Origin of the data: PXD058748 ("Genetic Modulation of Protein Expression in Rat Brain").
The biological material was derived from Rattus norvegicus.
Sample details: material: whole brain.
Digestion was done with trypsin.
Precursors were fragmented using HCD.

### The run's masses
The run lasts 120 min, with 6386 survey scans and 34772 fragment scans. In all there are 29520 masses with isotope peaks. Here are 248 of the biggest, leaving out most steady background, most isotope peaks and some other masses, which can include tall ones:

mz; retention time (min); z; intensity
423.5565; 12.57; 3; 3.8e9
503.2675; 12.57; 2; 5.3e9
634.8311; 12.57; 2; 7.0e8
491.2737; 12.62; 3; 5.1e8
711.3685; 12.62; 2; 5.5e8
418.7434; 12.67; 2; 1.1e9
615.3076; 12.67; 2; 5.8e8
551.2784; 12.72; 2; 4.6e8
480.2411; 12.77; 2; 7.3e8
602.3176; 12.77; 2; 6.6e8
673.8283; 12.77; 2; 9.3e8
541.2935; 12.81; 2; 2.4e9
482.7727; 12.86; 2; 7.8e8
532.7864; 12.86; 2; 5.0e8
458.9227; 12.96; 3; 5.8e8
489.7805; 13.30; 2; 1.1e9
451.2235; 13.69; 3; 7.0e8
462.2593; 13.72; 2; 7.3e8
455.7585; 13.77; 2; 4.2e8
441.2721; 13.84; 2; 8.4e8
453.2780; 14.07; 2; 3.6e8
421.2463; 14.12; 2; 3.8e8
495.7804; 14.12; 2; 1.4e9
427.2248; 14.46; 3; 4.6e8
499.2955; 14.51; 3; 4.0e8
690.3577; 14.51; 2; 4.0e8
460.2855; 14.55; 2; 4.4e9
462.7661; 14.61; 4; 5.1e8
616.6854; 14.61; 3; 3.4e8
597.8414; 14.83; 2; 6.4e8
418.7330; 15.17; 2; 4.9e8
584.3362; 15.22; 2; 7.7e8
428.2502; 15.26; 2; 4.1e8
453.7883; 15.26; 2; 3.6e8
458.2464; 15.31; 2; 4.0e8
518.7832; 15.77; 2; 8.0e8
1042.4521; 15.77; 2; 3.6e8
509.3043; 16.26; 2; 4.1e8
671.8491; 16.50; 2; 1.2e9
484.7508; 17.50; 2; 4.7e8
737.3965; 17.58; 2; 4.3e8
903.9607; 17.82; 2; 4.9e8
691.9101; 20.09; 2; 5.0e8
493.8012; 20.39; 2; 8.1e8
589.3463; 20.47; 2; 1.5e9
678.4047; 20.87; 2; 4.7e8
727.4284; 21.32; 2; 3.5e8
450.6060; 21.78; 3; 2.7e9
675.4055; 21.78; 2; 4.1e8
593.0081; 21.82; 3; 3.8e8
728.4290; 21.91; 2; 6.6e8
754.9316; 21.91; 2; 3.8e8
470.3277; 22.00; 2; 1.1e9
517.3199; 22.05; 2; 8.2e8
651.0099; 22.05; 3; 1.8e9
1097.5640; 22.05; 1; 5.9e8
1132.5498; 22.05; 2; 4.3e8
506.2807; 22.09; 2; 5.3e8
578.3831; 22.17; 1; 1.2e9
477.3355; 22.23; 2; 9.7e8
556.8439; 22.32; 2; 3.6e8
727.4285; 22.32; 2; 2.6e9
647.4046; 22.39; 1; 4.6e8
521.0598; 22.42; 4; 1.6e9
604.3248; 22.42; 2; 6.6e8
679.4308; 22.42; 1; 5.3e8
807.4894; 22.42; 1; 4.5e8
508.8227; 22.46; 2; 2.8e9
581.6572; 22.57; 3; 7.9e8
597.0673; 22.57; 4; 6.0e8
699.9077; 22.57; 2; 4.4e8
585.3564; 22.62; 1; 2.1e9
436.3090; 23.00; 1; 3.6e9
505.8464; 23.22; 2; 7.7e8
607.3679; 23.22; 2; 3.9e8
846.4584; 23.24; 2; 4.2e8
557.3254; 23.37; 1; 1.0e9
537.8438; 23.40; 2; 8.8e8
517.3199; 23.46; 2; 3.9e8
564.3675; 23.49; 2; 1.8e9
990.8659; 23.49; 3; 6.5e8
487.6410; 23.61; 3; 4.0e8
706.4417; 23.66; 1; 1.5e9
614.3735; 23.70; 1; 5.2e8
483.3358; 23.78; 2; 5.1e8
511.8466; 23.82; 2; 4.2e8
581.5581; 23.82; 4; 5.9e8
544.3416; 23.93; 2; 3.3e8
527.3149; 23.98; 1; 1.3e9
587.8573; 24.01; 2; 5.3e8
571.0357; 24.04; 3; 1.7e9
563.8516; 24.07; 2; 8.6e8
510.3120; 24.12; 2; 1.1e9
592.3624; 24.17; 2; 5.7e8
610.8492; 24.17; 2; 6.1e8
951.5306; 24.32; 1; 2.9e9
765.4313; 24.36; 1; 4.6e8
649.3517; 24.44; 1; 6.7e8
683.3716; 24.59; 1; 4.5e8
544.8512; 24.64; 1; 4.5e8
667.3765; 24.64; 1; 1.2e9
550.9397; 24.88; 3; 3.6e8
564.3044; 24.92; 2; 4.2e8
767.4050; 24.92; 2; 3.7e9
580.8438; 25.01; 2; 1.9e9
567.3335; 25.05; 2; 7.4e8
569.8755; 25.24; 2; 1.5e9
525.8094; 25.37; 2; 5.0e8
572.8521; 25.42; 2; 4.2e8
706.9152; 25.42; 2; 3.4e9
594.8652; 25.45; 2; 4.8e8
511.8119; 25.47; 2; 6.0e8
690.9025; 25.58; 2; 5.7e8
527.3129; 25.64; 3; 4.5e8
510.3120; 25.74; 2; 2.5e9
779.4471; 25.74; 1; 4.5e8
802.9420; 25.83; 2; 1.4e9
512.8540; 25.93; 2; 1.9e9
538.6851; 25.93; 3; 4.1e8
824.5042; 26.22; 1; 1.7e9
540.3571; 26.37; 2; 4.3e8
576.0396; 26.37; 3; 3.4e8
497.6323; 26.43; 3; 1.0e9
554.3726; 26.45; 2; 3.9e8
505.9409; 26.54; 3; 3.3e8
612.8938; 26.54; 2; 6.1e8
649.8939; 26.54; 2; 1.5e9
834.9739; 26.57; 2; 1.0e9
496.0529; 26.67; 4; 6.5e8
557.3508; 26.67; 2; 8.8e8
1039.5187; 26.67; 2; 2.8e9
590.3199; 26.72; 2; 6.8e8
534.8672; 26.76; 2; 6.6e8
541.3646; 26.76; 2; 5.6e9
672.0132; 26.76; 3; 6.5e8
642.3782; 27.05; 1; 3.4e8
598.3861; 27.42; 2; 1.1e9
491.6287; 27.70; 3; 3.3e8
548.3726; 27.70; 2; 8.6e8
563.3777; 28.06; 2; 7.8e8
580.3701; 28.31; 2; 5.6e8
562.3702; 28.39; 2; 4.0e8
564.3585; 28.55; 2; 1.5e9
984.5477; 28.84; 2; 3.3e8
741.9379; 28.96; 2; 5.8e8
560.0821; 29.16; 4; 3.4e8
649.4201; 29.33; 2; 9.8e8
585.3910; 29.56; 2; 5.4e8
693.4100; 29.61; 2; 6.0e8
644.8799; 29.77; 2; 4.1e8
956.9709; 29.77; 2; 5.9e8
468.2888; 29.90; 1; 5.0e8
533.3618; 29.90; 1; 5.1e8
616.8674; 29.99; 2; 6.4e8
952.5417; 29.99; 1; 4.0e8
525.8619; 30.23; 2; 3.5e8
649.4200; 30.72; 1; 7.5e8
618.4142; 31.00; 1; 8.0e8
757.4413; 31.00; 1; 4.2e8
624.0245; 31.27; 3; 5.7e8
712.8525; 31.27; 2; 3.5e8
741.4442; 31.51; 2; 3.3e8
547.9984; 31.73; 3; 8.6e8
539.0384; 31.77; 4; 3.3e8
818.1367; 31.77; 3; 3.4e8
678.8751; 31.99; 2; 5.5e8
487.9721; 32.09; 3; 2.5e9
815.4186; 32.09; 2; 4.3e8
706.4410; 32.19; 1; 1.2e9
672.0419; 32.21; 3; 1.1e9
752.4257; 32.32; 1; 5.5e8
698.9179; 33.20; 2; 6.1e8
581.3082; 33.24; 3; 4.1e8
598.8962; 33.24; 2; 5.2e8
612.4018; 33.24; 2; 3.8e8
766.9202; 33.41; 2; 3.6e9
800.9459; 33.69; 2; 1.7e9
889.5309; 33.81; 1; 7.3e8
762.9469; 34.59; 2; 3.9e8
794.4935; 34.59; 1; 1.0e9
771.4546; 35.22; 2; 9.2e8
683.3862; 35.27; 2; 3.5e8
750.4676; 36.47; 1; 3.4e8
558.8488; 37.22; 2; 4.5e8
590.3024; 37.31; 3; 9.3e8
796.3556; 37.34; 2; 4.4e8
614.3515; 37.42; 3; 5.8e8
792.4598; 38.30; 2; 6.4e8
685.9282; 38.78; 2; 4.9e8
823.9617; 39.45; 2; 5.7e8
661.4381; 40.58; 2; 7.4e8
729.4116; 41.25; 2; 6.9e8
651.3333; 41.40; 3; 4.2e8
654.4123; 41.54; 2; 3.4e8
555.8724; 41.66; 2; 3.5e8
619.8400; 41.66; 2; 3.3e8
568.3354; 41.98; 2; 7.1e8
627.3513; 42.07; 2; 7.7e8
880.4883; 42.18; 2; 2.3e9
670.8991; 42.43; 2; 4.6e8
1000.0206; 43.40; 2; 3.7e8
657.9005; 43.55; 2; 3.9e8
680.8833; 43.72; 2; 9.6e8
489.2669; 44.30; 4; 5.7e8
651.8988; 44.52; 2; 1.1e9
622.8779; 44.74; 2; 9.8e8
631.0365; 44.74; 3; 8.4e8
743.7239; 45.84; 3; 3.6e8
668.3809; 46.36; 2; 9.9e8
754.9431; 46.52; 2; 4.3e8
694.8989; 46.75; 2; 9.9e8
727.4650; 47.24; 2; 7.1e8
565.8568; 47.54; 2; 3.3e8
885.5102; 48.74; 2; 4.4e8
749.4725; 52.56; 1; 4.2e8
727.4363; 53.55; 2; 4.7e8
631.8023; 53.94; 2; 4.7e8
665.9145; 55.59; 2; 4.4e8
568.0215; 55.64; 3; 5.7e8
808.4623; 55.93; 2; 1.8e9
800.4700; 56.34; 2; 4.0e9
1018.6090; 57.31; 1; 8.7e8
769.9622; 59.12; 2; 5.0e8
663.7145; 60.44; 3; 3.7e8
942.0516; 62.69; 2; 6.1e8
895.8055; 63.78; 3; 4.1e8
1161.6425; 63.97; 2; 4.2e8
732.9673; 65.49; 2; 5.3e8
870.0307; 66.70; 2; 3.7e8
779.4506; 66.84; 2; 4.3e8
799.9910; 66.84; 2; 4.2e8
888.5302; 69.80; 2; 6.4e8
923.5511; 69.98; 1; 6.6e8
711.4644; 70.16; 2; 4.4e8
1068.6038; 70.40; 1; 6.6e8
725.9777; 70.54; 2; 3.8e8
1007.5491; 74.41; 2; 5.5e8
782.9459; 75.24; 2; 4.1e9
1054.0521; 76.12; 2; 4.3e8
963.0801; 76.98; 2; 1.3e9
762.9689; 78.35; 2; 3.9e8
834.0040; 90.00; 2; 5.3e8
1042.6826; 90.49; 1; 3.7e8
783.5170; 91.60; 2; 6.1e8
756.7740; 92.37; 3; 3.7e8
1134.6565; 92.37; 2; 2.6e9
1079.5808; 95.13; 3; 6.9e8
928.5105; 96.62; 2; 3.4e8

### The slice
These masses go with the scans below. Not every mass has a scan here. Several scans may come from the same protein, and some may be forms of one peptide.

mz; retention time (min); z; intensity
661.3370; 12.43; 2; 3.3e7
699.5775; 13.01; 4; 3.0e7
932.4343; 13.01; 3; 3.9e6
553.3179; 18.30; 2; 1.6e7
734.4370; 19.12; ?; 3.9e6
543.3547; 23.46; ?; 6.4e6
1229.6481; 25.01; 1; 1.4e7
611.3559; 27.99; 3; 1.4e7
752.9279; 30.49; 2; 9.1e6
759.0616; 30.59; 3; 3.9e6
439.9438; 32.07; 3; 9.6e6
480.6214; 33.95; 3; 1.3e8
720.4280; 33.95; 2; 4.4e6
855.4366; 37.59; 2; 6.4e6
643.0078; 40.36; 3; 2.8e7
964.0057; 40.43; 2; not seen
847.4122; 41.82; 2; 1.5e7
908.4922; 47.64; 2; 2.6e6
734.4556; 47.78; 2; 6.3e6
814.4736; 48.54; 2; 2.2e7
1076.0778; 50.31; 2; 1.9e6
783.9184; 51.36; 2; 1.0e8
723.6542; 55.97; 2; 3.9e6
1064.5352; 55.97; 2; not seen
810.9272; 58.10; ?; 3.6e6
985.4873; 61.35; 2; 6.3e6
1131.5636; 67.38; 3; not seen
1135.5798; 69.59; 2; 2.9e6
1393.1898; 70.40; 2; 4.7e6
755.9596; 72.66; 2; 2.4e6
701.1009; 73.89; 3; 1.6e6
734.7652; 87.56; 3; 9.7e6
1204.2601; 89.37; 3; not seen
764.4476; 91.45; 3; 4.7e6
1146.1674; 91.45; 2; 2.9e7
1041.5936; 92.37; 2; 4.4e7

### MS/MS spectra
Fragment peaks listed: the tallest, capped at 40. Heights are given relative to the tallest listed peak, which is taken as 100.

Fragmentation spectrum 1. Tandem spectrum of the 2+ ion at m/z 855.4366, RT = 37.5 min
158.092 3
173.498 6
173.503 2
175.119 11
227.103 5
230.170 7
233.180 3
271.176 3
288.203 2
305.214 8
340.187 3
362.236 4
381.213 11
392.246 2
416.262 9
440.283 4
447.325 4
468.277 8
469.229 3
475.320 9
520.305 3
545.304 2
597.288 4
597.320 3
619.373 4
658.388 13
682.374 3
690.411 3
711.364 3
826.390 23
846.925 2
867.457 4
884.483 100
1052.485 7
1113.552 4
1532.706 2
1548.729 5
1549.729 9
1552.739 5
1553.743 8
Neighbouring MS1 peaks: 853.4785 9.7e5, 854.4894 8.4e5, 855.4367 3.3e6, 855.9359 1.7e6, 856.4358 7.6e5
Labelled peaks:
175.12,y1 +R
288.20,y2 +I
416.26,y3 +Q
545.30,y4 +E
658.39,y5 +L
884.48,y7 +PE
1113.55,y9 +ND
468.28,b1 +(tmtpro)-Y
597.32,b2 +E
711.36,b3 +N
826.39,b4 +D
1052.49,b6 +PE
158.09,y1-NH3
271.18,y2-NH3
867.46,y7-NH3
440.28,a1
846.93,parent-NH3++
227.10,int(PE)
340.19,int(PEL)
469.23,int(PELE)
597.29,int(PELEQ)
305.21,tag ion
Candidate: (tmtpro)-YENDPELEQIR
Probability correct: 0.99
Protein: Acireductone dioxygenase (Adi1, Q562C9)

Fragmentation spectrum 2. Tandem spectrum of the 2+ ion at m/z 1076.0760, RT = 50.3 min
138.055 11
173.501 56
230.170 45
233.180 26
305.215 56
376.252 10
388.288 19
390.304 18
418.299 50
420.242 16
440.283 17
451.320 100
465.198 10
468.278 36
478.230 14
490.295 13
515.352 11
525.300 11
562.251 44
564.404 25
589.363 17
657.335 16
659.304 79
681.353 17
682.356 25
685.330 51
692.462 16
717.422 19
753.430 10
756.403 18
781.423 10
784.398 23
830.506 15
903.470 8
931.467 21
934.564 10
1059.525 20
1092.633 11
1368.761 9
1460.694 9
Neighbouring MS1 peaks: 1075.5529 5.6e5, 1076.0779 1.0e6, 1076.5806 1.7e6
Labelled peaks:
451.32,y1 +K(tmtpro)
564.40,y2 +I
692.46,y3 +Q
934.56,y5 +NQ
1092.63,y7 +GT
468.28,b1 +(tmtpro)-Y
525.30,b2 +G
685.33,b3 +C(cam)
784.40,b4 +V
931.47,b5 +F
1059.53,b6 +Q
440.28,a1
657.34,a3
756.40,a4
903.47,a5
305.22,tag ion
Candidate: (tmtpro)-YGC(cam)VFQGTNQQIK(tmtpro)
Probability correct: 0.99
Protein: TNF receptor-associated factor (Traf3, A0A0G2K7X2)

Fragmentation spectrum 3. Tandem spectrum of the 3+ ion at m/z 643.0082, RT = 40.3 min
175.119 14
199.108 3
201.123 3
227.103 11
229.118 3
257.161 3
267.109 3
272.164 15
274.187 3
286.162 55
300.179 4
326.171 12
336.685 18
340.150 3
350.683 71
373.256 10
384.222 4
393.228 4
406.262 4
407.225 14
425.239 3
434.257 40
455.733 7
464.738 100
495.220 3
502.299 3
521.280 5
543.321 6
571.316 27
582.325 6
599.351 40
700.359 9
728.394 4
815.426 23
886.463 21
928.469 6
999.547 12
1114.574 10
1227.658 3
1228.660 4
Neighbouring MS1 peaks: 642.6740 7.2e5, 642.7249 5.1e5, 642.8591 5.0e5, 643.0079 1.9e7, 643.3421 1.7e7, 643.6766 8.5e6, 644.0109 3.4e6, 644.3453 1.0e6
Labelled peaks:
175.12,y1 +R
274.19,y2 +V
373.26,y3 +V
502.30,y4 +E
599.35,y5 +P
300.18,y5++
728.39,y6 +E
815.43,y7 +S
886.46,y8 +A
999.55,y9 +L
1114.57,y10 +D
1227.66,y11 +L
434.26,b1 +(tmtpro)-E
571.32,b2 +H
286.16,b2++
700.36,b3 +E
350.68,b3++
407.23,b4++ +L
928.47,b5 +D
464.74,b5++
521.28,b6++ +L
257.16,y2-NH3
582.33,y5-NH3
455.73,b5-H2O++
406.26,a1
543.32,a2
199.11,int(EP-CO)
201.12,int(LD-CO)
227.10,int(EP)
229.12,int(LD)
267.11,int(HE)
326.17,int(PEV)
425.24,int(PEVV)
495.22,int(HELD)
1228.66,y11 13C
Candidate: (tmtpro)-EHELDLASEPEVVR
Probability correct: 0.99
Protein: MIA SH3 domain ER export factor 3 (Mia3, A0ABK0LMS4)

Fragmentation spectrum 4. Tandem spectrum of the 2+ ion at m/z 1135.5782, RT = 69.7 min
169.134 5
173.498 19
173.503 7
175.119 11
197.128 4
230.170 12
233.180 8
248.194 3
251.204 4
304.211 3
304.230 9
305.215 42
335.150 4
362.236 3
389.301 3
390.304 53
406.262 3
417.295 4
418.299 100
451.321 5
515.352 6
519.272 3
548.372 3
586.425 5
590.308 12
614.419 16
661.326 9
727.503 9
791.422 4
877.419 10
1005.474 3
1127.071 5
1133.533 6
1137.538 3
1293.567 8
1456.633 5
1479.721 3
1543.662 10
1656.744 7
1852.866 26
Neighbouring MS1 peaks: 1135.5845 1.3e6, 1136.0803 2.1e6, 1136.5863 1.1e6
Labelled peaks:
175.12,y1 +R
335.15,y2 +C(cam)
519.27,y4 +AI
590.31,y5 +A
877.42,y8 +GTE
1005.47,y9 +Q
1133.53,y10 +Q
1293.57,y11 +C(cam)
1456.63,y12 +Y
1543.66,y13 +S
1656.74,y14 +L
1852.87,y16 +PV
418.30,b1 +(tmtpro)-L
515.35,b2 +P
614.42,b3 +V
727.50,b4 +L
390.30,a1
586.43,a3
1127.07,parent-NH3++
169.13,int(PV-CO)
197.13,int(PV)
305.22,tag ion
Candidate: (tmtpro)-LPVLSYC(cam)QQGTEAAIC(cam)R
Probability correct: 0.99
Protein: Phosphatidylinositol-3,5-bisphosphate 3-phosphatase MTMR6 (Mtmr6, A0A0G2JXT6)

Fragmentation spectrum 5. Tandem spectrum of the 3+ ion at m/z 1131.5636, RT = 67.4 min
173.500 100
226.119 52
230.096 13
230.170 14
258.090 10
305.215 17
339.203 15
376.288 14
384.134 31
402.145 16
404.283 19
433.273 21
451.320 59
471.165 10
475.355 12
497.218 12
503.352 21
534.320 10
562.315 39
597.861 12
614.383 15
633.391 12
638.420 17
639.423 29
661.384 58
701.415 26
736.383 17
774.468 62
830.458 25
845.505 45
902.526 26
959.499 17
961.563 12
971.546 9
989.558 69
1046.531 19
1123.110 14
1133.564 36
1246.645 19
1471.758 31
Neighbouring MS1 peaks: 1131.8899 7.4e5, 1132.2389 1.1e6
Labelled peaks:
451.32,y1 +K(tmtpro)
614.38,y2 +Y
701.42,y3 +S
830.46,y4 +E
959.50,y5 +E
1046.53,y6 +S
1133.56,y7 +S
1471.76,y10 +PQI
736.38,y10++
433.27,b1 +(tmtpro)-Q
562.32,b2 +E
661.38,b3 +V
774.47,b4 +I
845.51,b5 +A
902.53,b6 +G
989.56,b7 +S
1246.65,b9 +PC(cam)
971.55,b7-H2O
534.32,a2
633.39,a3
961.56,a7
226.12,int(PQ)
230.10,int(PC(cam)-CO)
258.09,int(PC(cam))
339.20,int(PQI)
402.15,int(GSPC(cam))
305.22,tag ion
Candidate: (tmtpro)-QEVIAGSPC(cam)GSLMEGTPQISSEESYK(tmtpro)
Probability correct: 0.99
Protein: Ankyrin 2 (Ank2, A0A0G2KAS9)

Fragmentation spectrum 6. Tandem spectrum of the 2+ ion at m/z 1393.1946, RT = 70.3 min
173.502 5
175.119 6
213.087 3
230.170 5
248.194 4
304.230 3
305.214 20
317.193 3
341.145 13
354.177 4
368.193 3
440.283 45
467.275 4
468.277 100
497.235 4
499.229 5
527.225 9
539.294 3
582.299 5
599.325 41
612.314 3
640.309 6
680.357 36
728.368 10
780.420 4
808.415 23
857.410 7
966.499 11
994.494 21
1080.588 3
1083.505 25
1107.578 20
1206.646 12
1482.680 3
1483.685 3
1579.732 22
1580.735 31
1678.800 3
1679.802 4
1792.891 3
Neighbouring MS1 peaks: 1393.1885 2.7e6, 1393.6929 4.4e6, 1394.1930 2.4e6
Labelled peaks:
175.12,y1 +R
317.19,y3 +AA
599.33,y7
728.37,y8 +E
857.41,y9 +E
1083.51,y11 +PE
1482.68,y16
1579.73,y17 +P
1678.80,y18 +V
468.28,b1 +(tmtpro)-Y
680.36,b3 +PD
808.42,b4 +Q
994.49,b5 +W
1107.58,b6 +I
1206.65,b7 +V
582.30,y7-NH3
440.28,a1
780.42,a4
966.50,a5
213.09,int(PD)
341.15,int(PDQ)
354.18,int(PGGAA)
368.19,int(PGGGV)
497.24,int(PGGGVE)
527.23,int(PDQW)
640.31,int(PDQWI)
305.21,tag ion
1483.69,y16 13C
1580.74,y17 13C
1679.80,y18 13C
Candidate: (tmtpro)-YPDQWIVPGGGVEPEEEPGGAAAR
Probability correct: 0.99
Protein: Diphosphoinositol polyphosphate phosphohydrolase 2 (Nudt4, Q99MY2)

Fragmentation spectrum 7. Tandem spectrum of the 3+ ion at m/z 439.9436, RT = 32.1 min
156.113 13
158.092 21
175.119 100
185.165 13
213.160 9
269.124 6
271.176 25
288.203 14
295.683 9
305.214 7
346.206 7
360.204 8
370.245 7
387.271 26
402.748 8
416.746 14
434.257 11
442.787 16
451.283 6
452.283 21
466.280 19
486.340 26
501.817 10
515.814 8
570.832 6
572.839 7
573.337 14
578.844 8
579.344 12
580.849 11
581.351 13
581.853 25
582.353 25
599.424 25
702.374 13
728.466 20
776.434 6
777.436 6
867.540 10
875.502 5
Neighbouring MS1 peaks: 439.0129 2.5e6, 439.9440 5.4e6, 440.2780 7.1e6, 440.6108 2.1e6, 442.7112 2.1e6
Labelled peaks:
175.12,y1 +R
288.20,y2 +L
387.27,y3 +V
486.34,y4 +V
599.42,y5 +L
728.47,y6 +E
442.79,y7++ +R
434.26,b1 +(tmtpro)-E
295.68,b2++ +R
360.20,b3++ +E
416.75,b4++ +L
466.28,b5++ +V
515.81,b6++ +V
158.09,y1-NH3
271.18,y2-NH3
370.25,y3-NH3
867.54,y7-NH3
573.34,b2-NH3
702.37,b3-NH3
185.17,int(LV-CO)
213.16,int(LV)
305.21,tag ion
Candidate: (tmtpro)-ERELVVLR
Probability correct: 0.99
Protein: Ankyrin 2 (Ank2, A0A0G2KAS9)

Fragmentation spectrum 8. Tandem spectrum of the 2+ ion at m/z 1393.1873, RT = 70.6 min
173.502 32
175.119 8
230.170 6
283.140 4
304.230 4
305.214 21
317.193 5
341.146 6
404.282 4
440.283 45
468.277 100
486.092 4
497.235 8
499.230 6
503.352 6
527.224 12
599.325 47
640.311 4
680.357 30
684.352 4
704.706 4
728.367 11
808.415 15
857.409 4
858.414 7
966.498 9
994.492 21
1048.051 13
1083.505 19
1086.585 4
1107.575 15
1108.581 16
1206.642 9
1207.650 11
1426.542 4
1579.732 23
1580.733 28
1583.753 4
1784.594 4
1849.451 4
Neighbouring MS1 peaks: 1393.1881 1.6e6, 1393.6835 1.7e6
The same precursor as scan 6 and at about the same time. Shared peaks include scan 6's b7, y1, y3, y7, y8, y9, y11 and y17.
Labelled peaks:
175.12,y1 +R
317.19,y3 +AA
599.33,y7
728.37,y8 +E
857.41,y9 +E
1083.51,y11 +PE
1579.73,y17
468.28,b1 +(tmtpro)-Y
680.36,b3 +PD
808.42,b4 +Q
994.49,b5 +W
1107.58,b6 +I
1206.64,b7 +V
440.28,a1
966.50,a5
283.14,int(PGGA)
341.15,int(PDQ)
497.24,int(PGGGVE)
527.22,int(PDQW)
640.31,int(PDQWI)
305.21,tag ion
1108.58,b6 13C
1207.65,b7 13C
1580.73,y17 13C
Candidate: (tmtpro)-YPDQWIVPGGGVEPEEEPGGAAAR
Probability correct: 0.99
Protein: Diphosphoinositol polyphosphate phosphohydrolase 2 (Nudt4, Q99MY2)

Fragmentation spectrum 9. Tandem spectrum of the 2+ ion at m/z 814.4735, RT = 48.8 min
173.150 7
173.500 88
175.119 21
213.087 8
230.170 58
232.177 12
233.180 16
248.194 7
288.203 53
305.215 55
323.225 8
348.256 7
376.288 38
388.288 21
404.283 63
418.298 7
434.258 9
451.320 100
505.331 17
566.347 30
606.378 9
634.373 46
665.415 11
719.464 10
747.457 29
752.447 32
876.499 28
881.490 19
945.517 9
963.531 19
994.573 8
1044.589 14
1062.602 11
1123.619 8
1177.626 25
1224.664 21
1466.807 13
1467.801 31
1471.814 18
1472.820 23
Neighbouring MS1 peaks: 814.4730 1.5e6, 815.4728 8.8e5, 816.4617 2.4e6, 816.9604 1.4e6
Labelled peaks:
451.32,y1 +K(tmtpro)
566.35,y2 +D
665.42,y3 +V
752.45,y4 +S
881.49,y5 +E
994.57,y6 +L
1123.62,y7 +E
1224.66,y8 +T
404.28,b1 +(tmtpro)-V
505.33,b2 +T
634.37,b3 +E
747.46,b4 +L
876.50,b5 +E
963.53,b6 +S
1062.60,b7 +V
1177.63,b8 +D
945.52,b6-H2O
1044.59,b7-H2O
376.29,a1
606.38,a3
719.46,a4
305.22,tag ion
Candidate: (tmtpro)-VTELESVDK(tmtpro)
Probability correct: 0.99
Protein: TNF receptor-associated factor (Traf3, A0A0G2K7X2)

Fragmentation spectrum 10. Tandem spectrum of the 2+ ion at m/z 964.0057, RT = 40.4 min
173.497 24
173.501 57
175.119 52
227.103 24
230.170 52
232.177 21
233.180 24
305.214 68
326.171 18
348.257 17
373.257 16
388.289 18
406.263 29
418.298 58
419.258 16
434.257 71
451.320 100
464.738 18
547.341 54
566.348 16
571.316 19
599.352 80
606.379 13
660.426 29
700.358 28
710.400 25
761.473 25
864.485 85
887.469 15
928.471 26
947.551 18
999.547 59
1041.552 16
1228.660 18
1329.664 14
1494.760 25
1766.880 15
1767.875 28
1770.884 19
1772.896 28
Same neutral mass as scan 3, at another charge and at about the same time. Shared peaks include that scan's b1, b2, b3, b5, y1, y3, y5 and y9.
Labelled peaks:
175.12,y1 +R
373.26,y3 +VV
599.35,y5 +PE
999.55,y9
434.26,b1 +(tmtpro)-E
571.32,b2 +H
700.36,b3 +E
928.47,b5 +LD
1041.55,b6 +L
406.26,a1
326.17,int(PEV)
305.21,tag ion
Candidate: (tmtpro)-EHELDLASEPEVVR
Probability correct: 0.99
Protein: MIA SH3 domain ER export factor 3 (Mia3, A0ABK0LMS4)

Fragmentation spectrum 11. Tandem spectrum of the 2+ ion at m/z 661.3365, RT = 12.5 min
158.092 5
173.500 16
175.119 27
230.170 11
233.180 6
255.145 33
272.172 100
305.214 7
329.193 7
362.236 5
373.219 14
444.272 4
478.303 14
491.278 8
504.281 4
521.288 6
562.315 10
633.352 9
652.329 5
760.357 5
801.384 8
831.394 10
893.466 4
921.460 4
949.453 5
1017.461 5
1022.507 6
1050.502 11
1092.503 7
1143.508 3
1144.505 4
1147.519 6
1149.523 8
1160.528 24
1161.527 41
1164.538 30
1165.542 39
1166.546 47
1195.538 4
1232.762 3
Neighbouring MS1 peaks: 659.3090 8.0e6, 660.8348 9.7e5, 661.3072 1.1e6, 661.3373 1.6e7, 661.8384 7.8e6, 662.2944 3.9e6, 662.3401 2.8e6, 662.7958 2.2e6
Labelled peaks:
175.12,y1 +R
272.17,y2 +P
760.36,y8
831.39,y9 +A
362.24,b1 +(tmtpro)-G
491.28,b2 +E
562.32,b3 +A
633.35,b4 +A
921.46,b8
1050.50,b9 +E
158.09,y1-NH3
255.15,y2-NH3
893.47,a8
1022.51,a9
652.33,parent-H2O++
305.21,tag ion
Candidate: (tmtpro)-GEAAGGSSEPR
Probability correct: 0.99
Protein: RING-type E3 ubiquitin transferase (Pja1, A0A8I6AEG5)

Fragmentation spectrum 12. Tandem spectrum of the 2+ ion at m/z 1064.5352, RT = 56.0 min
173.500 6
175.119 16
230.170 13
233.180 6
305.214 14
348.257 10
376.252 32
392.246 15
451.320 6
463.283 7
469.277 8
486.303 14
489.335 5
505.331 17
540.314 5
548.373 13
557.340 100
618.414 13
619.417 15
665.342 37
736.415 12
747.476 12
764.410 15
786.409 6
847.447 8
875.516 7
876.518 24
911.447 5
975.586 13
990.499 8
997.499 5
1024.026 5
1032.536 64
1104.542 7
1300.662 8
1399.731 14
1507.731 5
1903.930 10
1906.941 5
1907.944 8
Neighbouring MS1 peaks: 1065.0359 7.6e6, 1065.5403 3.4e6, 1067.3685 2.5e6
Labelled peaks:
175.12,y1 +R
486.30,y4 +PTL
557.34,y5 +A
786.41,y8 +GGD
990.50,y10 +GF
1104.54,y11 +N
376.25,b1 +(tmtpro)-A
463.28,b2 +S
665.34,b4 +SD
764.41,b5 +V
911.45,b6 +M(ox)
469.28,y4-NH3
540.31,y5-NH3
1300.66,y13-CH4SO
1399.73,y14-CH4SO
847.45,b6-CH4SO
1507.73,b13-CH4SO
348.26,a1
736.42,a5
1032.54,parent-CH4SO++
305.21,tag ion
Candidate: (tmtpro)-ASSDVM(ox)LNGFGGDAPTLR
Probability correct: 0.99
Protein: Ankyrin 2 (Ank2, A0A0G2KAS9)

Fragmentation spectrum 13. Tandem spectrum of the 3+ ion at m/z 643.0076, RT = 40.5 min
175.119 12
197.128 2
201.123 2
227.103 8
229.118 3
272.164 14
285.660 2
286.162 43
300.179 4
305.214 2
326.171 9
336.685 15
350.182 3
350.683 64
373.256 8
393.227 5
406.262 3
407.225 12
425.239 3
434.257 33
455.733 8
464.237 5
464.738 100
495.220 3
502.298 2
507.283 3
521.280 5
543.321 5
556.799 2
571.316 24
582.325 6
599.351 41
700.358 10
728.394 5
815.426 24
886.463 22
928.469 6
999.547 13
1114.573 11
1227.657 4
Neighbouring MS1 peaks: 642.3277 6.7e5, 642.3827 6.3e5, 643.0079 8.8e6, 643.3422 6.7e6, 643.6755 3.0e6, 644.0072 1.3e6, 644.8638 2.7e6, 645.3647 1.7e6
Same precursor as scan 3 and at about the same time. Recurring here: scan 3's y5, y5++, y6, y7, y8, y9, y10 and y11.
Labelled peaks:
175.12,y1 +R
373.26,y3 +VV
502.30,y4 +E
599.35,y5 +P
300.18,y5++
728.39,y6 +E
815.43,y7 +S
886.46,y8 +A
999.55,y9 +L
1114.57,y10 +D
1227.66,y11 +L
434.26,b1 +(tmtpro)-E
571.32,b2 +H
286.16,b2++
700.36,b3 +E
350.68,b3++
407.23,b4++ +L
928.47,b5 +D
464.74,b5++
521.28,b6++ +L
556.80,b7++ +A
582.33,y5-NH3
455.73,b5-H2O++
406.26,a1
543.32,a2
201.12,int(LD-CO)
227.10,int(EP)
229.12,int(LD)
326.17,int(PEV)
425.24,int(PEVV)
495.22,int(HELD)
305.21,tag ion
Candidate: (tmtpro)-EHELDLASEPEVVR
Probability correct: 0.99
Protein: MIA SH3 domain ER export factor 3 (Mia3, A0ABK0LMS4)

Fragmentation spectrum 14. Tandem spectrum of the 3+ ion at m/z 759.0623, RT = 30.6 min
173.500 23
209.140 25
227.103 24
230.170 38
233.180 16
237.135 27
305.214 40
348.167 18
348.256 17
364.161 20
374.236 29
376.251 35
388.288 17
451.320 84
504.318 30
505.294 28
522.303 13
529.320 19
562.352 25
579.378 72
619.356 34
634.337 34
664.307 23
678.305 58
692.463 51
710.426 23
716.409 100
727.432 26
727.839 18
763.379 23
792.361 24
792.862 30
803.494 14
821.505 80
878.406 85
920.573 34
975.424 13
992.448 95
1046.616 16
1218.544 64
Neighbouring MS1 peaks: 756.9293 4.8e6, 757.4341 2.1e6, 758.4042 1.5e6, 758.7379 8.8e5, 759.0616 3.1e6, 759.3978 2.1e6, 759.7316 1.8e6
Labelled peaks:
451.32,y1 +K(tmtpro)
579.38,y2 +Q
692.46,y3 +I
821.51,y4 +E
920.57,y5 +V
529.32,y6++ +H
376.25,b1 +(tmtpro)-A
505.29,b2 +E
634.34,b3 +E
763.38,b4 +E
878.41,b5 +D
992.45,b6 +N
1218.54,b8 +PE
678.31,b9++ +H
727.84,b10++ +V
792.36,b11++ +E
562.35,y2-NH3
803.49,y4-H2O
975.42,b6-NH3
348.26,a1
209.14,int(HV-CO)
227.10,int(PE)
237.14,int(HV)
364.16,int(PEH)
305.21,tag ion
792.86,b11++ 13C
Candidate: (tmtpro)-AEEEDNPEHVEIQK(tmtpro)
Probability correct: 0.99
Protein: U3 small nucleolar ribonucleoprotein protein MPP10 (Mphosph10, A6JBL1)

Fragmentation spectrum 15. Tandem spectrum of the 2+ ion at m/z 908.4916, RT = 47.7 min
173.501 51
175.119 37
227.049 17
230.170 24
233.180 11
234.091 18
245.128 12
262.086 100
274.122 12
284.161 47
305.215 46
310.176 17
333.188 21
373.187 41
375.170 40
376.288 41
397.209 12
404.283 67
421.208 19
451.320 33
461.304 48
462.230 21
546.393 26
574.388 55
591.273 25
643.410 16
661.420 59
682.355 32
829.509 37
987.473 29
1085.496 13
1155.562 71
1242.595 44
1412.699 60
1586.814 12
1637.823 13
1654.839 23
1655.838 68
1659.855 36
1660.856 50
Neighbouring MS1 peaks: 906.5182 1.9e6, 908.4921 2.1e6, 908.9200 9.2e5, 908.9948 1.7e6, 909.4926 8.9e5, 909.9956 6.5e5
Labelled peaks:
175.12,y1 +R
333.19,y3 +AS
462.23,y4 +E
591.27,y5 +E
987.47,y9
1155.56,y11 +PA
1242.60,y12 +S
1412.70,y14 +GL
404.28,b1 +(tmtpro)-V
461.30,b2 +G
574.39,b3 +L
661.42,b4 +S
829.51,b6 +PA
643.41,b4-H2O
376.29,a1
546.39,a3
397.21,int(PLGE)
305.22,tag ion
Candidate: (tmtpro)-VGLSPAPLGEEEASR
Probability correct: 0.99
Protein: Activated CDC42 kinase 1 (Tnk2, Q5U2X5)

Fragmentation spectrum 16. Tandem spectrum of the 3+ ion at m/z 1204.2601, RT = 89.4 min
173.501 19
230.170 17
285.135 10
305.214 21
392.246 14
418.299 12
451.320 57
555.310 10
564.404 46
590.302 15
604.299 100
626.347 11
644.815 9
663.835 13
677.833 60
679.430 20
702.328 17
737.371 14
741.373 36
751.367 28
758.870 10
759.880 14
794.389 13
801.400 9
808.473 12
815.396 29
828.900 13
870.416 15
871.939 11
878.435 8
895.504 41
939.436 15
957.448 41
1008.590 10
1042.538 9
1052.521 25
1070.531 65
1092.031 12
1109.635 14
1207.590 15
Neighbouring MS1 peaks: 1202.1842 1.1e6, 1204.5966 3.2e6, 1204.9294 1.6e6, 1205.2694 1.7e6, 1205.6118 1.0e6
Labelled peaks:
451.32,y1 +K(tmtpro)
564.40,y2 +L
679.43,y3 +D
808.47,y4 +E
895.50,y5 +S
1008.59,y6 +I
1109.64,y7 +T
392.25,b1 +(tmtpro)-S
555.31,b2 +Y
626.35,b3 +A
741.37,b4 +D
870.42,b5 +E
957.45,b6 +S
1070.53,b7 +L
1207.59,b8 +H
604.30,b8++
677.83,b9++ +F
751.37,b10++ +F
815.40,b11++ +Q
871.94,b12++ +I
939.44,b6-H2O
1052.52,b7-H2O
1042.54,a7
285.14,int(HF)
305.21,tag ion
Candidate: (tmtpro)-SYADESLHFFQIGQDSNEETISEDLK(tmtpro)
Probability correct: 0.99
Protein: Ankyrin 2 (Ank2, A0A0G2KAS9)

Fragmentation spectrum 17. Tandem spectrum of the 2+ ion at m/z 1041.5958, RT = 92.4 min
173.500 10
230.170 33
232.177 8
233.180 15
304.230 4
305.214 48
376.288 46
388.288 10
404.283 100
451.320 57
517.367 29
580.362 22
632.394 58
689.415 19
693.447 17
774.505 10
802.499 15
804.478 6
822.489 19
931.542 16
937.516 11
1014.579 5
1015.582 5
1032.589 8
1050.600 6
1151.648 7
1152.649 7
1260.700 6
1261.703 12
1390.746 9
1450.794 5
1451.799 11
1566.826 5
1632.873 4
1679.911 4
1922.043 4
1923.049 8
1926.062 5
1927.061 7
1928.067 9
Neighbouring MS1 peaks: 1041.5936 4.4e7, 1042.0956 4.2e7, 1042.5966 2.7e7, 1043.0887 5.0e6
Labelled peaks:
451.32,y1 +K(tmtpro)
580.36,y2 +E
693.45,y3 +L
822.49,y4 +E
937.52,y5 +D
1050.60,y6 +L
1151.65,y7 +T
1450.79,y10 +GLE
404.28,b1 +(tmtpro)-V
517.37,b2 +I
632.39,b3 +D
689.42,b4 +G
802.50,b5 +L
931.54,b6 +E
1032.59,b7 +T
1260.70,b9 +LD
804.48,y4-H2O
1014.58,b7-H2O
376.29,a1
774.51,a5
305.21,tag ion
1015.58,b7-H2O 13C
1152.65,y7 13C
Candidate: (tmtpro)-VIDGLETLDELEK(tmtpro)
Probability correct: 0.99
Protein: Peptidyl-prolyl cis-trans isomerase-like 3 (Ppil3, Q812D3)

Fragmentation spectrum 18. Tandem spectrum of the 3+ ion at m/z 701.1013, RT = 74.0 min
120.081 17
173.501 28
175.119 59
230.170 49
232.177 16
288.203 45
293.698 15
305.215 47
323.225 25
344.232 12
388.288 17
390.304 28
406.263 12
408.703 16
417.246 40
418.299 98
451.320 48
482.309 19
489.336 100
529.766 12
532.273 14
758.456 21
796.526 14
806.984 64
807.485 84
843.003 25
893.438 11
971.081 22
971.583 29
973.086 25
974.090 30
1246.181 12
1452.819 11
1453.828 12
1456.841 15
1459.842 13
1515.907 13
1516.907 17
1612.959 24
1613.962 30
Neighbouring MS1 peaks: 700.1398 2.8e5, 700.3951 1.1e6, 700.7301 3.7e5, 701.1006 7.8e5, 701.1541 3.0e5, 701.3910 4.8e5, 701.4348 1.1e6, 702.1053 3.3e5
Labelled peaks:
175.12,y1 +R
288.20,y2 +I
417.25,y3 +E
532.27,y4 +D
1515.91,y10
758.46,y10++
1612.96,y11 +P
806.98,y11++
418.30,b1 +(tmtpro)-L
489.34,b2 +A
796.53,b5 +PPL
390.30,a1
305.22,tag ion
807.49,y11++ 13C
1516.91,y10 13C
1613.96,y11 13C
Candidate: (tmtpro)-LAPPLVIK(tmtpro)EDEIR
Probability correct: 0.99
Protein: Ornithine aminotransferase, mitochondrial (Oat, P04182)

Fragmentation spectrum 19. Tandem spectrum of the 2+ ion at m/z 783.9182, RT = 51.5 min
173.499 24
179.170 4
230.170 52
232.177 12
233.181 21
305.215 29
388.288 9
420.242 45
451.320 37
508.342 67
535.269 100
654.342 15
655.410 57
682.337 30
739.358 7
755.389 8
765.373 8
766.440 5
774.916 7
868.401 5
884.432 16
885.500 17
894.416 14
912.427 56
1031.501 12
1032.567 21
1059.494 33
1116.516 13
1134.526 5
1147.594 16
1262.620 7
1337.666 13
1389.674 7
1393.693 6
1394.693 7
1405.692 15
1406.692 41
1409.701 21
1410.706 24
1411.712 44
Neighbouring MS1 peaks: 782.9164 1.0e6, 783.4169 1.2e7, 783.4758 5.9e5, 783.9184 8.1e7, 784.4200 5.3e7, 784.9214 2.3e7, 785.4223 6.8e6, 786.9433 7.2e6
Labelled peaks:
451.32,y1 +K(tmtpro)
508.34,y2 +G
655.41,y3 +F
885.50,y5 +TE
1032.57,y6 +F
1147.59,y7 +D
420.24,b1 +(tmtpro)-D
535.27,b2 +D
682.34,b3 +F
912.43,b5 +TE
1059.49,b6 +F
1116.52,b7 +G
766.44,y4-H2O
765.37,b4-H2O
894.42,b5-H2O
654.34,a3
884.43,a5
1031.50,a6
774.92,parent-H2O++
305.22,tag ion
Candidate: (tmtpro)-DDFTEFGK(tmtpro)
Probability correct: 0.99
Protein: Eukaryotic translation initiation factor 3 subunit J (Eif3j, A0JPM9)

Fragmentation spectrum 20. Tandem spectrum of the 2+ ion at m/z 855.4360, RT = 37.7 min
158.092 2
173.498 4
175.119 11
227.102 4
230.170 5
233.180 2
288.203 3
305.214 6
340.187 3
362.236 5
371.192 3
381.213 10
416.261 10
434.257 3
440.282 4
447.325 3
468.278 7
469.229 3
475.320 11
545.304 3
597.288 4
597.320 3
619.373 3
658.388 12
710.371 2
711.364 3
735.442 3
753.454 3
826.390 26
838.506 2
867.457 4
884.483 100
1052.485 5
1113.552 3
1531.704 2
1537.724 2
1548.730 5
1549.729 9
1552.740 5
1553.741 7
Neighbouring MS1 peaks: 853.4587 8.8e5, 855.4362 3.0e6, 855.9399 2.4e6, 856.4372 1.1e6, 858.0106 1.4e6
Same precursor as scan 1 and at about the same time. Recurring here: that scan's b6, y1, y2, y3, y4, y5, y7 and y9.
Labelled peaks:
175.12,y1 +R
288.20,y2 +I
416.26,y3 +Q
545.30,y4 +E
658.39,y5 +L
884.48,y7 +PE
1113.55,y9 +ND
468.28,b1 +(tmtpro)-Y
597.32,b2 +E
711.36,b3 +N
826.39,b4 +D
1052.49,b6 +PE
158.09,y1-NH3
867.46,y7-NH3
440.28,a1
227.10,int(PE)
340.19,int(PEL)
371.19,int(LEQ)
469.23,int(PELE)
597.29,int(PELEQ)
710.37,int(PELEQI)
305.21,tag ion
Candidate: (tmtpro)-YENDPELEQIR
Probability correct: 0.99
Protein: Acireductone dioxygenase (Adi1, Q562C9)

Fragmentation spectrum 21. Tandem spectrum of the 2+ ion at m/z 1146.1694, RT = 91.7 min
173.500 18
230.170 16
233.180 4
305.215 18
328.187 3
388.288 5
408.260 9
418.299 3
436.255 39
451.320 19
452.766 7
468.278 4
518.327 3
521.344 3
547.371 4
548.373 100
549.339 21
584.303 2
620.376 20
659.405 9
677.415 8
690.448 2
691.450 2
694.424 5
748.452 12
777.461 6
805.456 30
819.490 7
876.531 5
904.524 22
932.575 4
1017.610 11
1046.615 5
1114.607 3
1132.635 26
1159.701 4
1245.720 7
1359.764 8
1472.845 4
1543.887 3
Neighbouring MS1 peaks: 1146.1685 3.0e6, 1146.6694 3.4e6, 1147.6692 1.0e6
Labelled peaks:
451.32,y1 +K(tmtpro)
548.37,y2 +P
677.42,y3 +E
748.45,y4 +A
819.49,y5 +A
932.58,y6 +L
1046.62,y7 +N
1159.70,y8 +I
436.26,b1 +(tmtpro)-M
549.34,b2 +I
620.38,b3 +A
805.46,b5 +GQ
904.52,b6 +V
1017.61,b7 +L
1132.64,b8 +D
1245.72,b9 +I
1359.76,b10 +N
1472.85,b11 +L
1543.89,b12 +A
659.41,y3-H2O
408.26,a1
521.34,a2
777.46,a5
876.53,a6
328.19,int(VLD)
305.22,tag ion
Candidate: (tmtpro)-MIAGQVLDINLAAEPK(tmtpro)
Probability correct: 0.99
Protein: Heterogeneous nuclear ribonucleoprotein C (Hnrnpc, G3V9R8)

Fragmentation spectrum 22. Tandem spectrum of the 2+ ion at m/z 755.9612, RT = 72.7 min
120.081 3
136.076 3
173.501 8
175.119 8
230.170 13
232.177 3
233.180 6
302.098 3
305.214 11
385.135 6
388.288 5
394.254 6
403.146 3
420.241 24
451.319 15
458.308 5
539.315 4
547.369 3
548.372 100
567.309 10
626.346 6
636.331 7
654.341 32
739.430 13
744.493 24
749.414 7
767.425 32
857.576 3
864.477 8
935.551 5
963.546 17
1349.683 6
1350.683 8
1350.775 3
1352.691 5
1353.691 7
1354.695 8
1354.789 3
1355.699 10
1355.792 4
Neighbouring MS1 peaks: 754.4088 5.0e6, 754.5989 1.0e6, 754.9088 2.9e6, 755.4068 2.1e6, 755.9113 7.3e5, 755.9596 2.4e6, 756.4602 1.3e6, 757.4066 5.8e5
Labelled peaks:
451.32,y1 +K(tmtpro)
548.37,y2 +P
744.49,y4 +PV
857.58,y5 +L
420.24,b1 +(tmtpro)-D
567.31,b2 +F
654.34,b3 +S
767.43,b4 +L
864.48,b5 +P
963.55,b6 +V
636.33,b3-H2O
749.41,b4-H2O
539.32,a2
626.35,a3
739.43,a4
935.55,a6
120.08,Imm-F
305.21,tag ion
Candidate: (tmtpro)-DFSLPVPK(tmtpro)
Probability correct: 0.99
Protein: [histone H3]-lysine(4) N-methyltransferase (Setd1a, A0A0G2K6T6)

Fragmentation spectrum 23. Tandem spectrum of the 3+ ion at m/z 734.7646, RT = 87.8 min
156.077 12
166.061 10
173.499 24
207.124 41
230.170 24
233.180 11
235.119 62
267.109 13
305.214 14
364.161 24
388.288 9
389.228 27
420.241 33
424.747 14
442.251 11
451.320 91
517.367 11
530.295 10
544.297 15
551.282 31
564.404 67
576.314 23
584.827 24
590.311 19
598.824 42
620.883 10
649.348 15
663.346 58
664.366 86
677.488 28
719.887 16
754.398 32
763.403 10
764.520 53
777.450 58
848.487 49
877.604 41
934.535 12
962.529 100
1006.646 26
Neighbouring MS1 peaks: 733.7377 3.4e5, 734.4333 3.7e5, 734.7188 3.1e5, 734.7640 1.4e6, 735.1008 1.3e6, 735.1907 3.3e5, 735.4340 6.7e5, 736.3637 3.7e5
Labelled peaks:
451.32,y1 +K(tmtpro)
564.40,y2 +L
677.49,y3 +L
764.52,y4 +S
877.60,y5 +L
1006.65,y6 +E
620.88,y8++ +PH
420.24,b1 +(tmtpro)-D
551.28,b2 +M
664.37,b3 +L
777.45,b4 +L
848.49,b5 +A
962.53,b6 +N
598.82,b8++ +PH
663.35,b9++ +E
719.89,b10++ +L
763.40,b11++ +S
590.31,b8-NH3++
754.40,b11-H2O++
934.54,a6
207.12,int(PH-CO)
235.12,int(PH)
267.11,int(HE)
364.16,int(PHE)
305.21,tag ion
Candidate: (tmtpro)-DMLLANPHELSLLK(tmtpro)
Probability correct: 0.99
Protein: DNA damage inducible 1 homolog 2 (Ddi2, A0A8I5Y0Y2)

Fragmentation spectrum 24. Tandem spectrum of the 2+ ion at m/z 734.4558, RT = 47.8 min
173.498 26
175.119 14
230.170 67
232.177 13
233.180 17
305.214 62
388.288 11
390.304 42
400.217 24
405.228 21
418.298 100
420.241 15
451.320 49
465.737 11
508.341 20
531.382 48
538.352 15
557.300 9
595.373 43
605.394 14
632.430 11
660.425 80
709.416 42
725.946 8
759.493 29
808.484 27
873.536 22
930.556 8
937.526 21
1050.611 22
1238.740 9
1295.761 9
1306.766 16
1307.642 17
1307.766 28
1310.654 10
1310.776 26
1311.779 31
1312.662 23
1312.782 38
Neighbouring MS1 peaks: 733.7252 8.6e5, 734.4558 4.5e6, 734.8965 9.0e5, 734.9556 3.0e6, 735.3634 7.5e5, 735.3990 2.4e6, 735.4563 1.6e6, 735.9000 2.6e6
Labelled peaks:
451.32,y1 +K(tmtpro)
538.35,y2 +S
595.37,y3 +G
709.42,y4 +N
808.48,y5 +V
937.53,y6 +E
1050.61,y7 +L
418.30,b1 +(tmtpro)-L
531.38,b2 +L
660.43,b3 +E
759.49,b4 +V
873.54,b5 +N
930.56,b6 +G
390.30,a1
632.43,a3
725.95,parent-NH3++
305.21,tag ion
Candidate: (tmtpro)-LLEVNGSK(tmtpro)
Probability correct: 0.99
Protein: Phosphatidylinositol-3,5-bisphosphate 3-phosphatase MTMR6 (Mtmr6, A0A0G2JXT6)

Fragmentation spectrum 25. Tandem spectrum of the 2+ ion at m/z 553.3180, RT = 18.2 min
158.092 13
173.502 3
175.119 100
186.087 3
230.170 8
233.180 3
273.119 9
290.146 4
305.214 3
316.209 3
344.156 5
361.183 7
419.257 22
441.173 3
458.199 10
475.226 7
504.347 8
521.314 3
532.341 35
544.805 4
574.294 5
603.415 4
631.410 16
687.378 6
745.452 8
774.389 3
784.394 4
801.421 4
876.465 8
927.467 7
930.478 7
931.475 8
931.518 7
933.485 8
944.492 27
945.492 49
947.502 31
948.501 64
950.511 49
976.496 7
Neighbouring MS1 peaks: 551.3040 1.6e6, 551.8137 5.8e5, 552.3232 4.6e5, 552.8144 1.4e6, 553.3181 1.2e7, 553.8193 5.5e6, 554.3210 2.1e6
Labelled peaks:
175.12,y1 +R
290.15,y2 +D
361.18,y3 +A
475.23,y4 +N
574.29,y5 +V
687.38,y6 +L
419.26,b1 +(tmtpro)-N
532.34,b2 +L
631.41,b3 +V
745.45,b4 +N
931.52,b6 +AD
158.09,y1-NH3
273.12,y2-NH3
344.16,y3-NH3
458.20,y4-NH3
504.35,a2
603.42,a3
544.81,parent-NH3++
186.09,int(NA)
305.21,tag ion
Candidate: (tmtpro)-NLVNADR
Probability correct: 0.99
Protein: cAMP and cAMP-inhibited cGMP 3',5'-cyclic phosphodiesterase 10A (Pde10a, Q9QYJ6)

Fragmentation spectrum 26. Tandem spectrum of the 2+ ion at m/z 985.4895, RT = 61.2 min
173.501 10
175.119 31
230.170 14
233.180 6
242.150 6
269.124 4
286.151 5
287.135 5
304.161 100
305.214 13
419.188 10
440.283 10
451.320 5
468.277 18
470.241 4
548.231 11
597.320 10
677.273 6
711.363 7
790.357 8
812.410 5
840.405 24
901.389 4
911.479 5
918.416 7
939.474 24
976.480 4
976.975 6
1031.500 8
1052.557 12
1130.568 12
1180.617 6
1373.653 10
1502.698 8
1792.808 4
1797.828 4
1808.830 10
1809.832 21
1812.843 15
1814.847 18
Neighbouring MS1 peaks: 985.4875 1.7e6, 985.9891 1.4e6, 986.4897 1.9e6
Labelled peaks:
175.12,y1 +R
304.16,y2 +E
419.19,y3 +D
548.23,y4 +E
677.27,y5 +E
790.36,y6 +L
918.42,y7 +Q
1031.50,y8 +L
1130.57,y9 +V
1373.65,y11 +NE
1502.70,y12 +E
468.28,b1 +(tmtpro)-Y
597.32,b2 +E
711.36,b3 +N
840.41,b4 +E
939.47,b5 +V
1052.56,b6 +L
1180.62,b7 +Q
286.15,y2-H2O
287.14,y2-NH3
901.39,y7-NH3
440.28,a1
812.41,a4
911.48,a5
976.48,parent-H2O++
976.98,parent-NH3++
242.15,int(LQ)
305.21,tag ion
Candidate: (tmtpro)-YENEVLQLEEDER
Probability correct: 0.99
Protein: Sodium channel regulatory subunit beta-1 (Scn1b, Q00954)

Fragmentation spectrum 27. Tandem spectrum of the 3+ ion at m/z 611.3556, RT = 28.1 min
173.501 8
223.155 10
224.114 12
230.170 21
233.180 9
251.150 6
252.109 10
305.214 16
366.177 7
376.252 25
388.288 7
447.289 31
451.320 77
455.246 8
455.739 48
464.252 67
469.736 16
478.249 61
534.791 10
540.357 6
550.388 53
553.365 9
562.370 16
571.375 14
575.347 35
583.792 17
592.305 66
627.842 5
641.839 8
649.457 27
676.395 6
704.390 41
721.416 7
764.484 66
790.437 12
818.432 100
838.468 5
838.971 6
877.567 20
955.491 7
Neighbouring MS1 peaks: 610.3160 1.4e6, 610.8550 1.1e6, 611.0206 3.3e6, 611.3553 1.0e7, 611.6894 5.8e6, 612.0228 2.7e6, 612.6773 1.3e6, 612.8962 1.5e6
Labelled peaks:
451.32,y1 +K(tmtpro)
550.39,y2 +V
649.46,y3 +V
764.48,y4 +D
877.57,y5 +I
376.25,b1 +(tmtpro)-A
447.29,b2 +A
575.35,b3 +Q
704.39,b4 +E
818.43,b5 +N
955.49,b6 +H
478.25,b6++
534.79,b7++ +I
592.31,b8++ +D
641.84,b9++ +V
469.74,b6-NH3++
583.79,b8-NH3++
676.40,a4
790.44,a5
223.16,int(HI-CO)
224.11,int(NH-CO)
251.15,int(HI)
252.11,int(NH)
366.18,int(HID)
305.21,tag ion
Candidate: (tmtpro)-AAQENHIDVVK(tmtpro)
Probability correct: 0.99
Protein: Ankyrin 2 (Ank2, A0A0G2KAS9)

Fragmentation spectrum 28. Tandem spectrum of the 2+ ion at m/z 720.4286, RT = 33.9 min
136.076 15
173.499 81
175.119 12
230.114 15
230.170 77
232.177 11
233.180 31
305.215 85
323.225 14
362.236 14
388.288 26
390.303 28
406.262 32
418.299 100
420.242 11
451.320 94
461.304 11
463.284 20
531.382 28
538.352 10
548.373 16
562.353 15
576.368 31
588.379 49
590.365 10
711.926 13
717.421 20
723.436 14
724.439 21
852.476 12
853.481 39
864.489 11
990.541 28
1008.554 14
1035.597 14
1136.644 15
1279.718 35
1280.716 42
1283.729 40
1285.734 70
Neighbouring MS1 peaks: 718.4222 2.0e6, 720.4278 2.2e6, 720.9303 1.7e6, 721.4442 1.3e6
Labelled peaks:
451.32,y1 +K(tmtpro)
588.38,y2 +H
717.42,y3 +E
864.49,y4 +F
406.26,b1 +(tmtpro)-T
463.28,b2 +G
576.37,b3 +L
723.44,b4 +F
852.48,b5 +E
548.37,a3
305.22,tag ion
Candidate: (tmtpro)-TGLFEHK(tmtpro)
Probability correct: 0.99
Protein: Ankyrin 2 (Ank2, A0A0G2KAS9)

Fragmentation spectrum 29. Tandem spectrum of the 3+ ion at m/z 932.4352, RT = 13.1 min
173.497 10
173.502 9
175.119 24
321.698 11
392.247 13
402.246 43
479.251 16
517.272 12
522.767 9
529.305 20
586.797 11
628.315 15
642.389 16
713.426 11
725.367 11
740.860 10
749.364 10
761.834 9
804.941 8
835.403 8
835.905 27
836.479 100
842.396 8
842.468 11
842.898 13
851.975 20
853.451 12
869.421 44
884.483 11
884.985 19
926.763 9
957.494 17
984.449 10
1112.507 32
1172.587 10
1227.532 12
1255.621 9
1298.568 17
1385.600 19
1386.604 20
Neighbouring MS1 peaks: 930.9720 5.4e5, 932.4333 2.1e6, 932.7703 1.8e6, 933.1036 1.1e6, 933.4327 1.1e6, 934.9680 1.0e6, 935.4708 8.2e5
Labelled peaks:
175.12,y1 +R
402.25,y3 +LN
517.27,y4 +D
725.37,y6 +HA
869.42,y8 +GS
984.45,y9 +D
1112.51,y11 +GA
1227.53,y12 +D
1298.57,y13 +A
1385.60,y14 +S
761.83,y15++ +H
392.25,b1 +(tmtpro)-S
529.31,b2 +H
642.39,b3 +L
321.70,b3++
713.43,b4 +A
842.47,b5 +E
957.49,b6 +D
479.25,b6++
522.77,b7++ +S
1172.59,b8 +Q
586.80,b8++
749.36,b11++ +THS
842.40,b13++ +AD
1255.62,b9-H2O
628.32,b9-H2O++
926.76,parent-NH3+++
842.90,b13++ 13C
1386.60,y14 13C
Candidate: (tmtpro)-SHLAEDSQTHSADGADGSHADLNR
Probability correct: 0.99
Protein: Ankyrin 2 (Ank2, A0A0G2KAS9)

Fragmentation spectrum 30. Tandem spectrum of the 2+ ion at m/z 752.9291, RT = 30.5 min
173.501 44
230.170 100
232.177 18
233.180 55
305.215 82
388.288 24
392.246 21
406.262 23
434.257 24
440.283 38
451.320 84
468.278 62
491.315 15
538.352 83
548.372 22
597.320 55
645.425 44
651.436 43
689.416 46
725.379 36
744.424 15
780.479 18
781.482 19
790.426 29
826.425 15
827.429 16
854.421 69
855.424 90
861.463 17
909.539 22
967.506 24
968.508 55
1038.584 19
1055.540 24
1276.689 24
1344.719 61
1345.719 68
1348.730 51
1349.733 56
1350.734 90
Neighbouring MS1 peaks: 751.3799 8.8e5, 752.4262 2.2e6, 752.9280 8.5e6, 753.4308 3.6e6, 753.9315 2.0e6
Labelled peaks:
451.32,y1 +K(tmtpro)
538.35,y2 +S
651.44,y3 +I
780.48,y4 +E
468.28,b1 +(tmtpro)-Y
597.32,b2 +E
725.38,b3 +Q
854.42,b4 +E
967.51,b5 +I
440.28,a1
826.43,a4
305.22,tag ion
827.43,a4 13C
Candidate: (tmtpro)-YEQEISK(tmtpro)
Probability correct: 0.99
Protein: RAS protein activator like 2 (Rasal2, A0A8I6ABU3)

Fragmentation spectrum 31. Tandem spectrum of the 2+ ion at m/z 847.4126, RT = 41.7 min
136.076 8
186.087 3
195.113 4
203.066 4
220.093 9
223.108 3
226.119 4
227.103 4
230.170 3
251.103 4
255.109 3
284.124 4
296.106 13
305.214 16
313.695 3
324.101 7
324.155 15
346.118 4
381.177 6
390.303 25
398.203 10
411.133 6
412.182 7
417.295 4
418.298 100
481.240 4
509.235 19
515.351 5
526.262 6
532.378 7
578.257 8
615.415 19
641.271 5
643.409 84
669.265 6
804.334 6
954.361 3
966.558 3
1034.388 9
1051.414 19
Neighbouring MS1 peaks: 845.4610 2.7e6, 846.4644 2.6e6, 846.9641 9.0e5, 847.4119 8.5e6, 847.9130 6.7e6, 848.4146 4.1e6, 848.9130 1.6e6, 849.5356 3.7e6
Labelled peaks:
220.09,y2 +SN
954.36,y8
1051.41,y9 +P
418.30,b1 +(tmtpro)-L
515.35,b2 +P
643.41,b3 +Q
966.56,b6 +PPE
203.07,y2-NH3
1034.39,y9-NH3
390.30,a1
615.42,a3
186.09,int(GQ)
195.11,int(PP)
223.11,int(YS-CO)
226.12,int(PQ)
227.10,int(PE)
251.10,int(YS)
284.12,int(PEG)
296.11,int(C(cam)Y-CO)
324.10,int(C(cam)Y)
324.16,int(PPE)
346.12,int(GQC(cam))
381.18,int(PPEG)
411.13,int(C(cam)YS)
412.18,int(PEGQ)
509.24,int(PPEGQ)
669.27,int(PPEGQC(cam))
136.08,Imm-Y
305.21,tag ion
Candidate: (tmtpro)-LPQPPEGQC(cam)YSN
Probability correct: 0.99
Protein: a variant or close relative of Ubiquitin-conjugating enzyme E2 variant 2 (Ube2v2, Q7M767)

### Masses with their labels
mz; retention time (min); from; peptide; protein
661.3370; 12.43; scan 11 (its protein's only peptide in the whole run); (tmtpro)-GEAAGGSSEPR; Pja1 (rests on one peptide)
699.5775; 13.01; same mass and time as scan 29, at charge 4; (tmtpro)-SHLAEDSQTHSADGADGSHADLNR; Ank2
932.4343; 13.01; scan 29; (tmtpro)-SHLAEDSQTHSADGADGSHADLNR; Ank2
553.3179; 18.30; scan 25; (tmtpro)-NLVNADR; Pde10a
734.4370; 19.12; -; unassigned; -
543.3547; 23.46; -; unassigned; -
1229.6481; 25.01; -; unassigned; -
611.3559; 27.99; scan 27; (tmtpro)-AAQENHIDVVK(tmtpro); Ank2
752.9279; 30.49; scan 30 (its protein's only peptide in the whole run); (tmtpro)-YEQEISK(tmtpro); Rasal2 (rests on one peptide)
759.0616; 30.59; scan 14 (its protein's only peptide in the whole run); (tmtpro)-AEEEDNPEHVEIQK(tmtpro); Mphosph10 (rests on one peptide)
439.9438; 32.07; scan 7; (tmtpro)-ERELVVLR; Ank2
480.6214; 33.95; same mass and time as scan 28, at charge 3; (tmtpro)-TGLFEHK(tmtpro); Ank2
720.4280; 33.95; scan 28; (tmtpro)-TGLFEHK(tmtpro); Ank2
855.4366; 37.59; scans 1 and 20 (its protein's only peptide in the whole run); (tmtpro)-YENDPELEQIR; Adi1 (rests on one peptide)
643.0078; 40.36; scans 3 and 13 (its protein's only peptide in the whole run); (tmtpro)-EHELDLASEPEVVR; Mia3 (rests on one peptide)
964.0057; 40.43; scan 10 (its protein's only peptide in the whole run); (tmtpro)-EHELDLASEPEVVR; Mia3 (rests on one peptide)
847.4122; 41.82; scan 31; (tmtpro)-LPQPPEGQC(cam)YSN; a variant or close relative of Ube2v2
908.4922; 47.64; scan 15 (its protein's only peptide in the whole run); (tmtpro)-VGLSPAPLGEEEASR; Tnk2 (rests on one peptide)
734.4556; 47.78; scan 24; (tmtpro)-LLEVNGSK(tmtpro); Mtmr6
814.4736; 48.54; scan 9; (tmtpro)-VTELESVDK(tmtpro); Traf3
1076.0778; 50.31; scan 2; (tmtpro)-YGC(cam)VFQGTNQQIK(tmtpro); Traf3
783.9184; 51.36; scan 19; (tmtpro)-DDFTEFGK(tmtpro); Eif3j
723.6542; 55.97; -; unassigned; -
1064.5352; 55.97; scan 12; (tmtpro)-ASSDVM(ox)LNGFGGDAPTLR; Ank2
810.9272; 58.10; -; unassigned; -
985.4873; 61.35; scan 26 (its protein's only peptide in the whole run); (tmtpro)-YENEVLQLEEDER; Scn1b (rests on one peptide)
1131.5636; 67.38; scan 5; (tmtpro)-QEVIAGSPC(cam)GSLMEGTPQISSEESYK(tmtpro); Ank2
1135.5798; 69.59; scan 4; (tmtpro)-LPVLSYC(cam)QQGTEAAIC(cam)R; Mtmr6
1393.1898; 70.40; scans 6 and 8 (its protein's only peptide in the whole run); (tmtpro)-YPDQWIVPGGGVEPEEEPGGAAAR; Nudt4 (rests on one peptide)
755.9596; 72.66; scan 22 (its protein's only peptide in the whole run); (tmtpro)-DFSLPVPK(tmtpro); Setd1a (rests on one peptide)
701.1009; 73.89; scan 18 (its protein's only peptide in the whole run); (tmtpro)-LAPPLVIK(tmtpro)EDEIR; Oat (rests on one peptide)
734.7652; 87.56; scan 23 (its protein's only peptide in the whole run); (tmtpro)-DMLLANPHELSLLK(tmtpro); Ddi2 (rests on one peptide)
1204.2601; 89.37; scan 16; (tmtpro)-SYADESLHFFQIGQDSNEETISEDLK(tmtpro); Ank2
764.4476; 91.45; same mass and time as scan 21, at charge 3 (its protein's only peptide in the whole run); (tmtpro)-MIAGQVLDINLAAEPK(tmtpro); Hnrnpc (rests on one peptide)
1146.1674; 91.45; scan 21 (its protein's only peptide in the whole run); (tmtpro)-MIAGQVLDINLAAEPK(tmtpro); Hnrnpc (rests on one peptide)
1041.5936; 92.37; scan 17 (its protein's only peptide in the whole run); (tmtpro)-VIDGLETLDELEK(tmtpro); Ppil3 (rests on one peptide)

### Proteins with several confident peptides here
- Scans 2 and 9: 2 peptides of TNF receptor-associated factor (Traf3, A0A0G2K7X2). These scans cover residues 279-291 and 403-411 of its 610 residues.
- Scans 4 and 24: 2 peptides of Phosphatidylinositol-3,5-bisphosphate 3-phosphatase MTMR6 (Mtmr6, A0A0G2JXT6). These scans cover residues 186-202 and 322-329 of its 655 residues.
- Scans 5, 7, 12, 16, 27, 28 and 29: 7 peptides of Ankyrin 2 (Ank2, A0A0G2KAS9). These scans cover residues 152-162, 1106-1113, 1257-1274, 2016-2022, 2224-2249, 2753-2776 and 3134-3159 of its 4013 residues.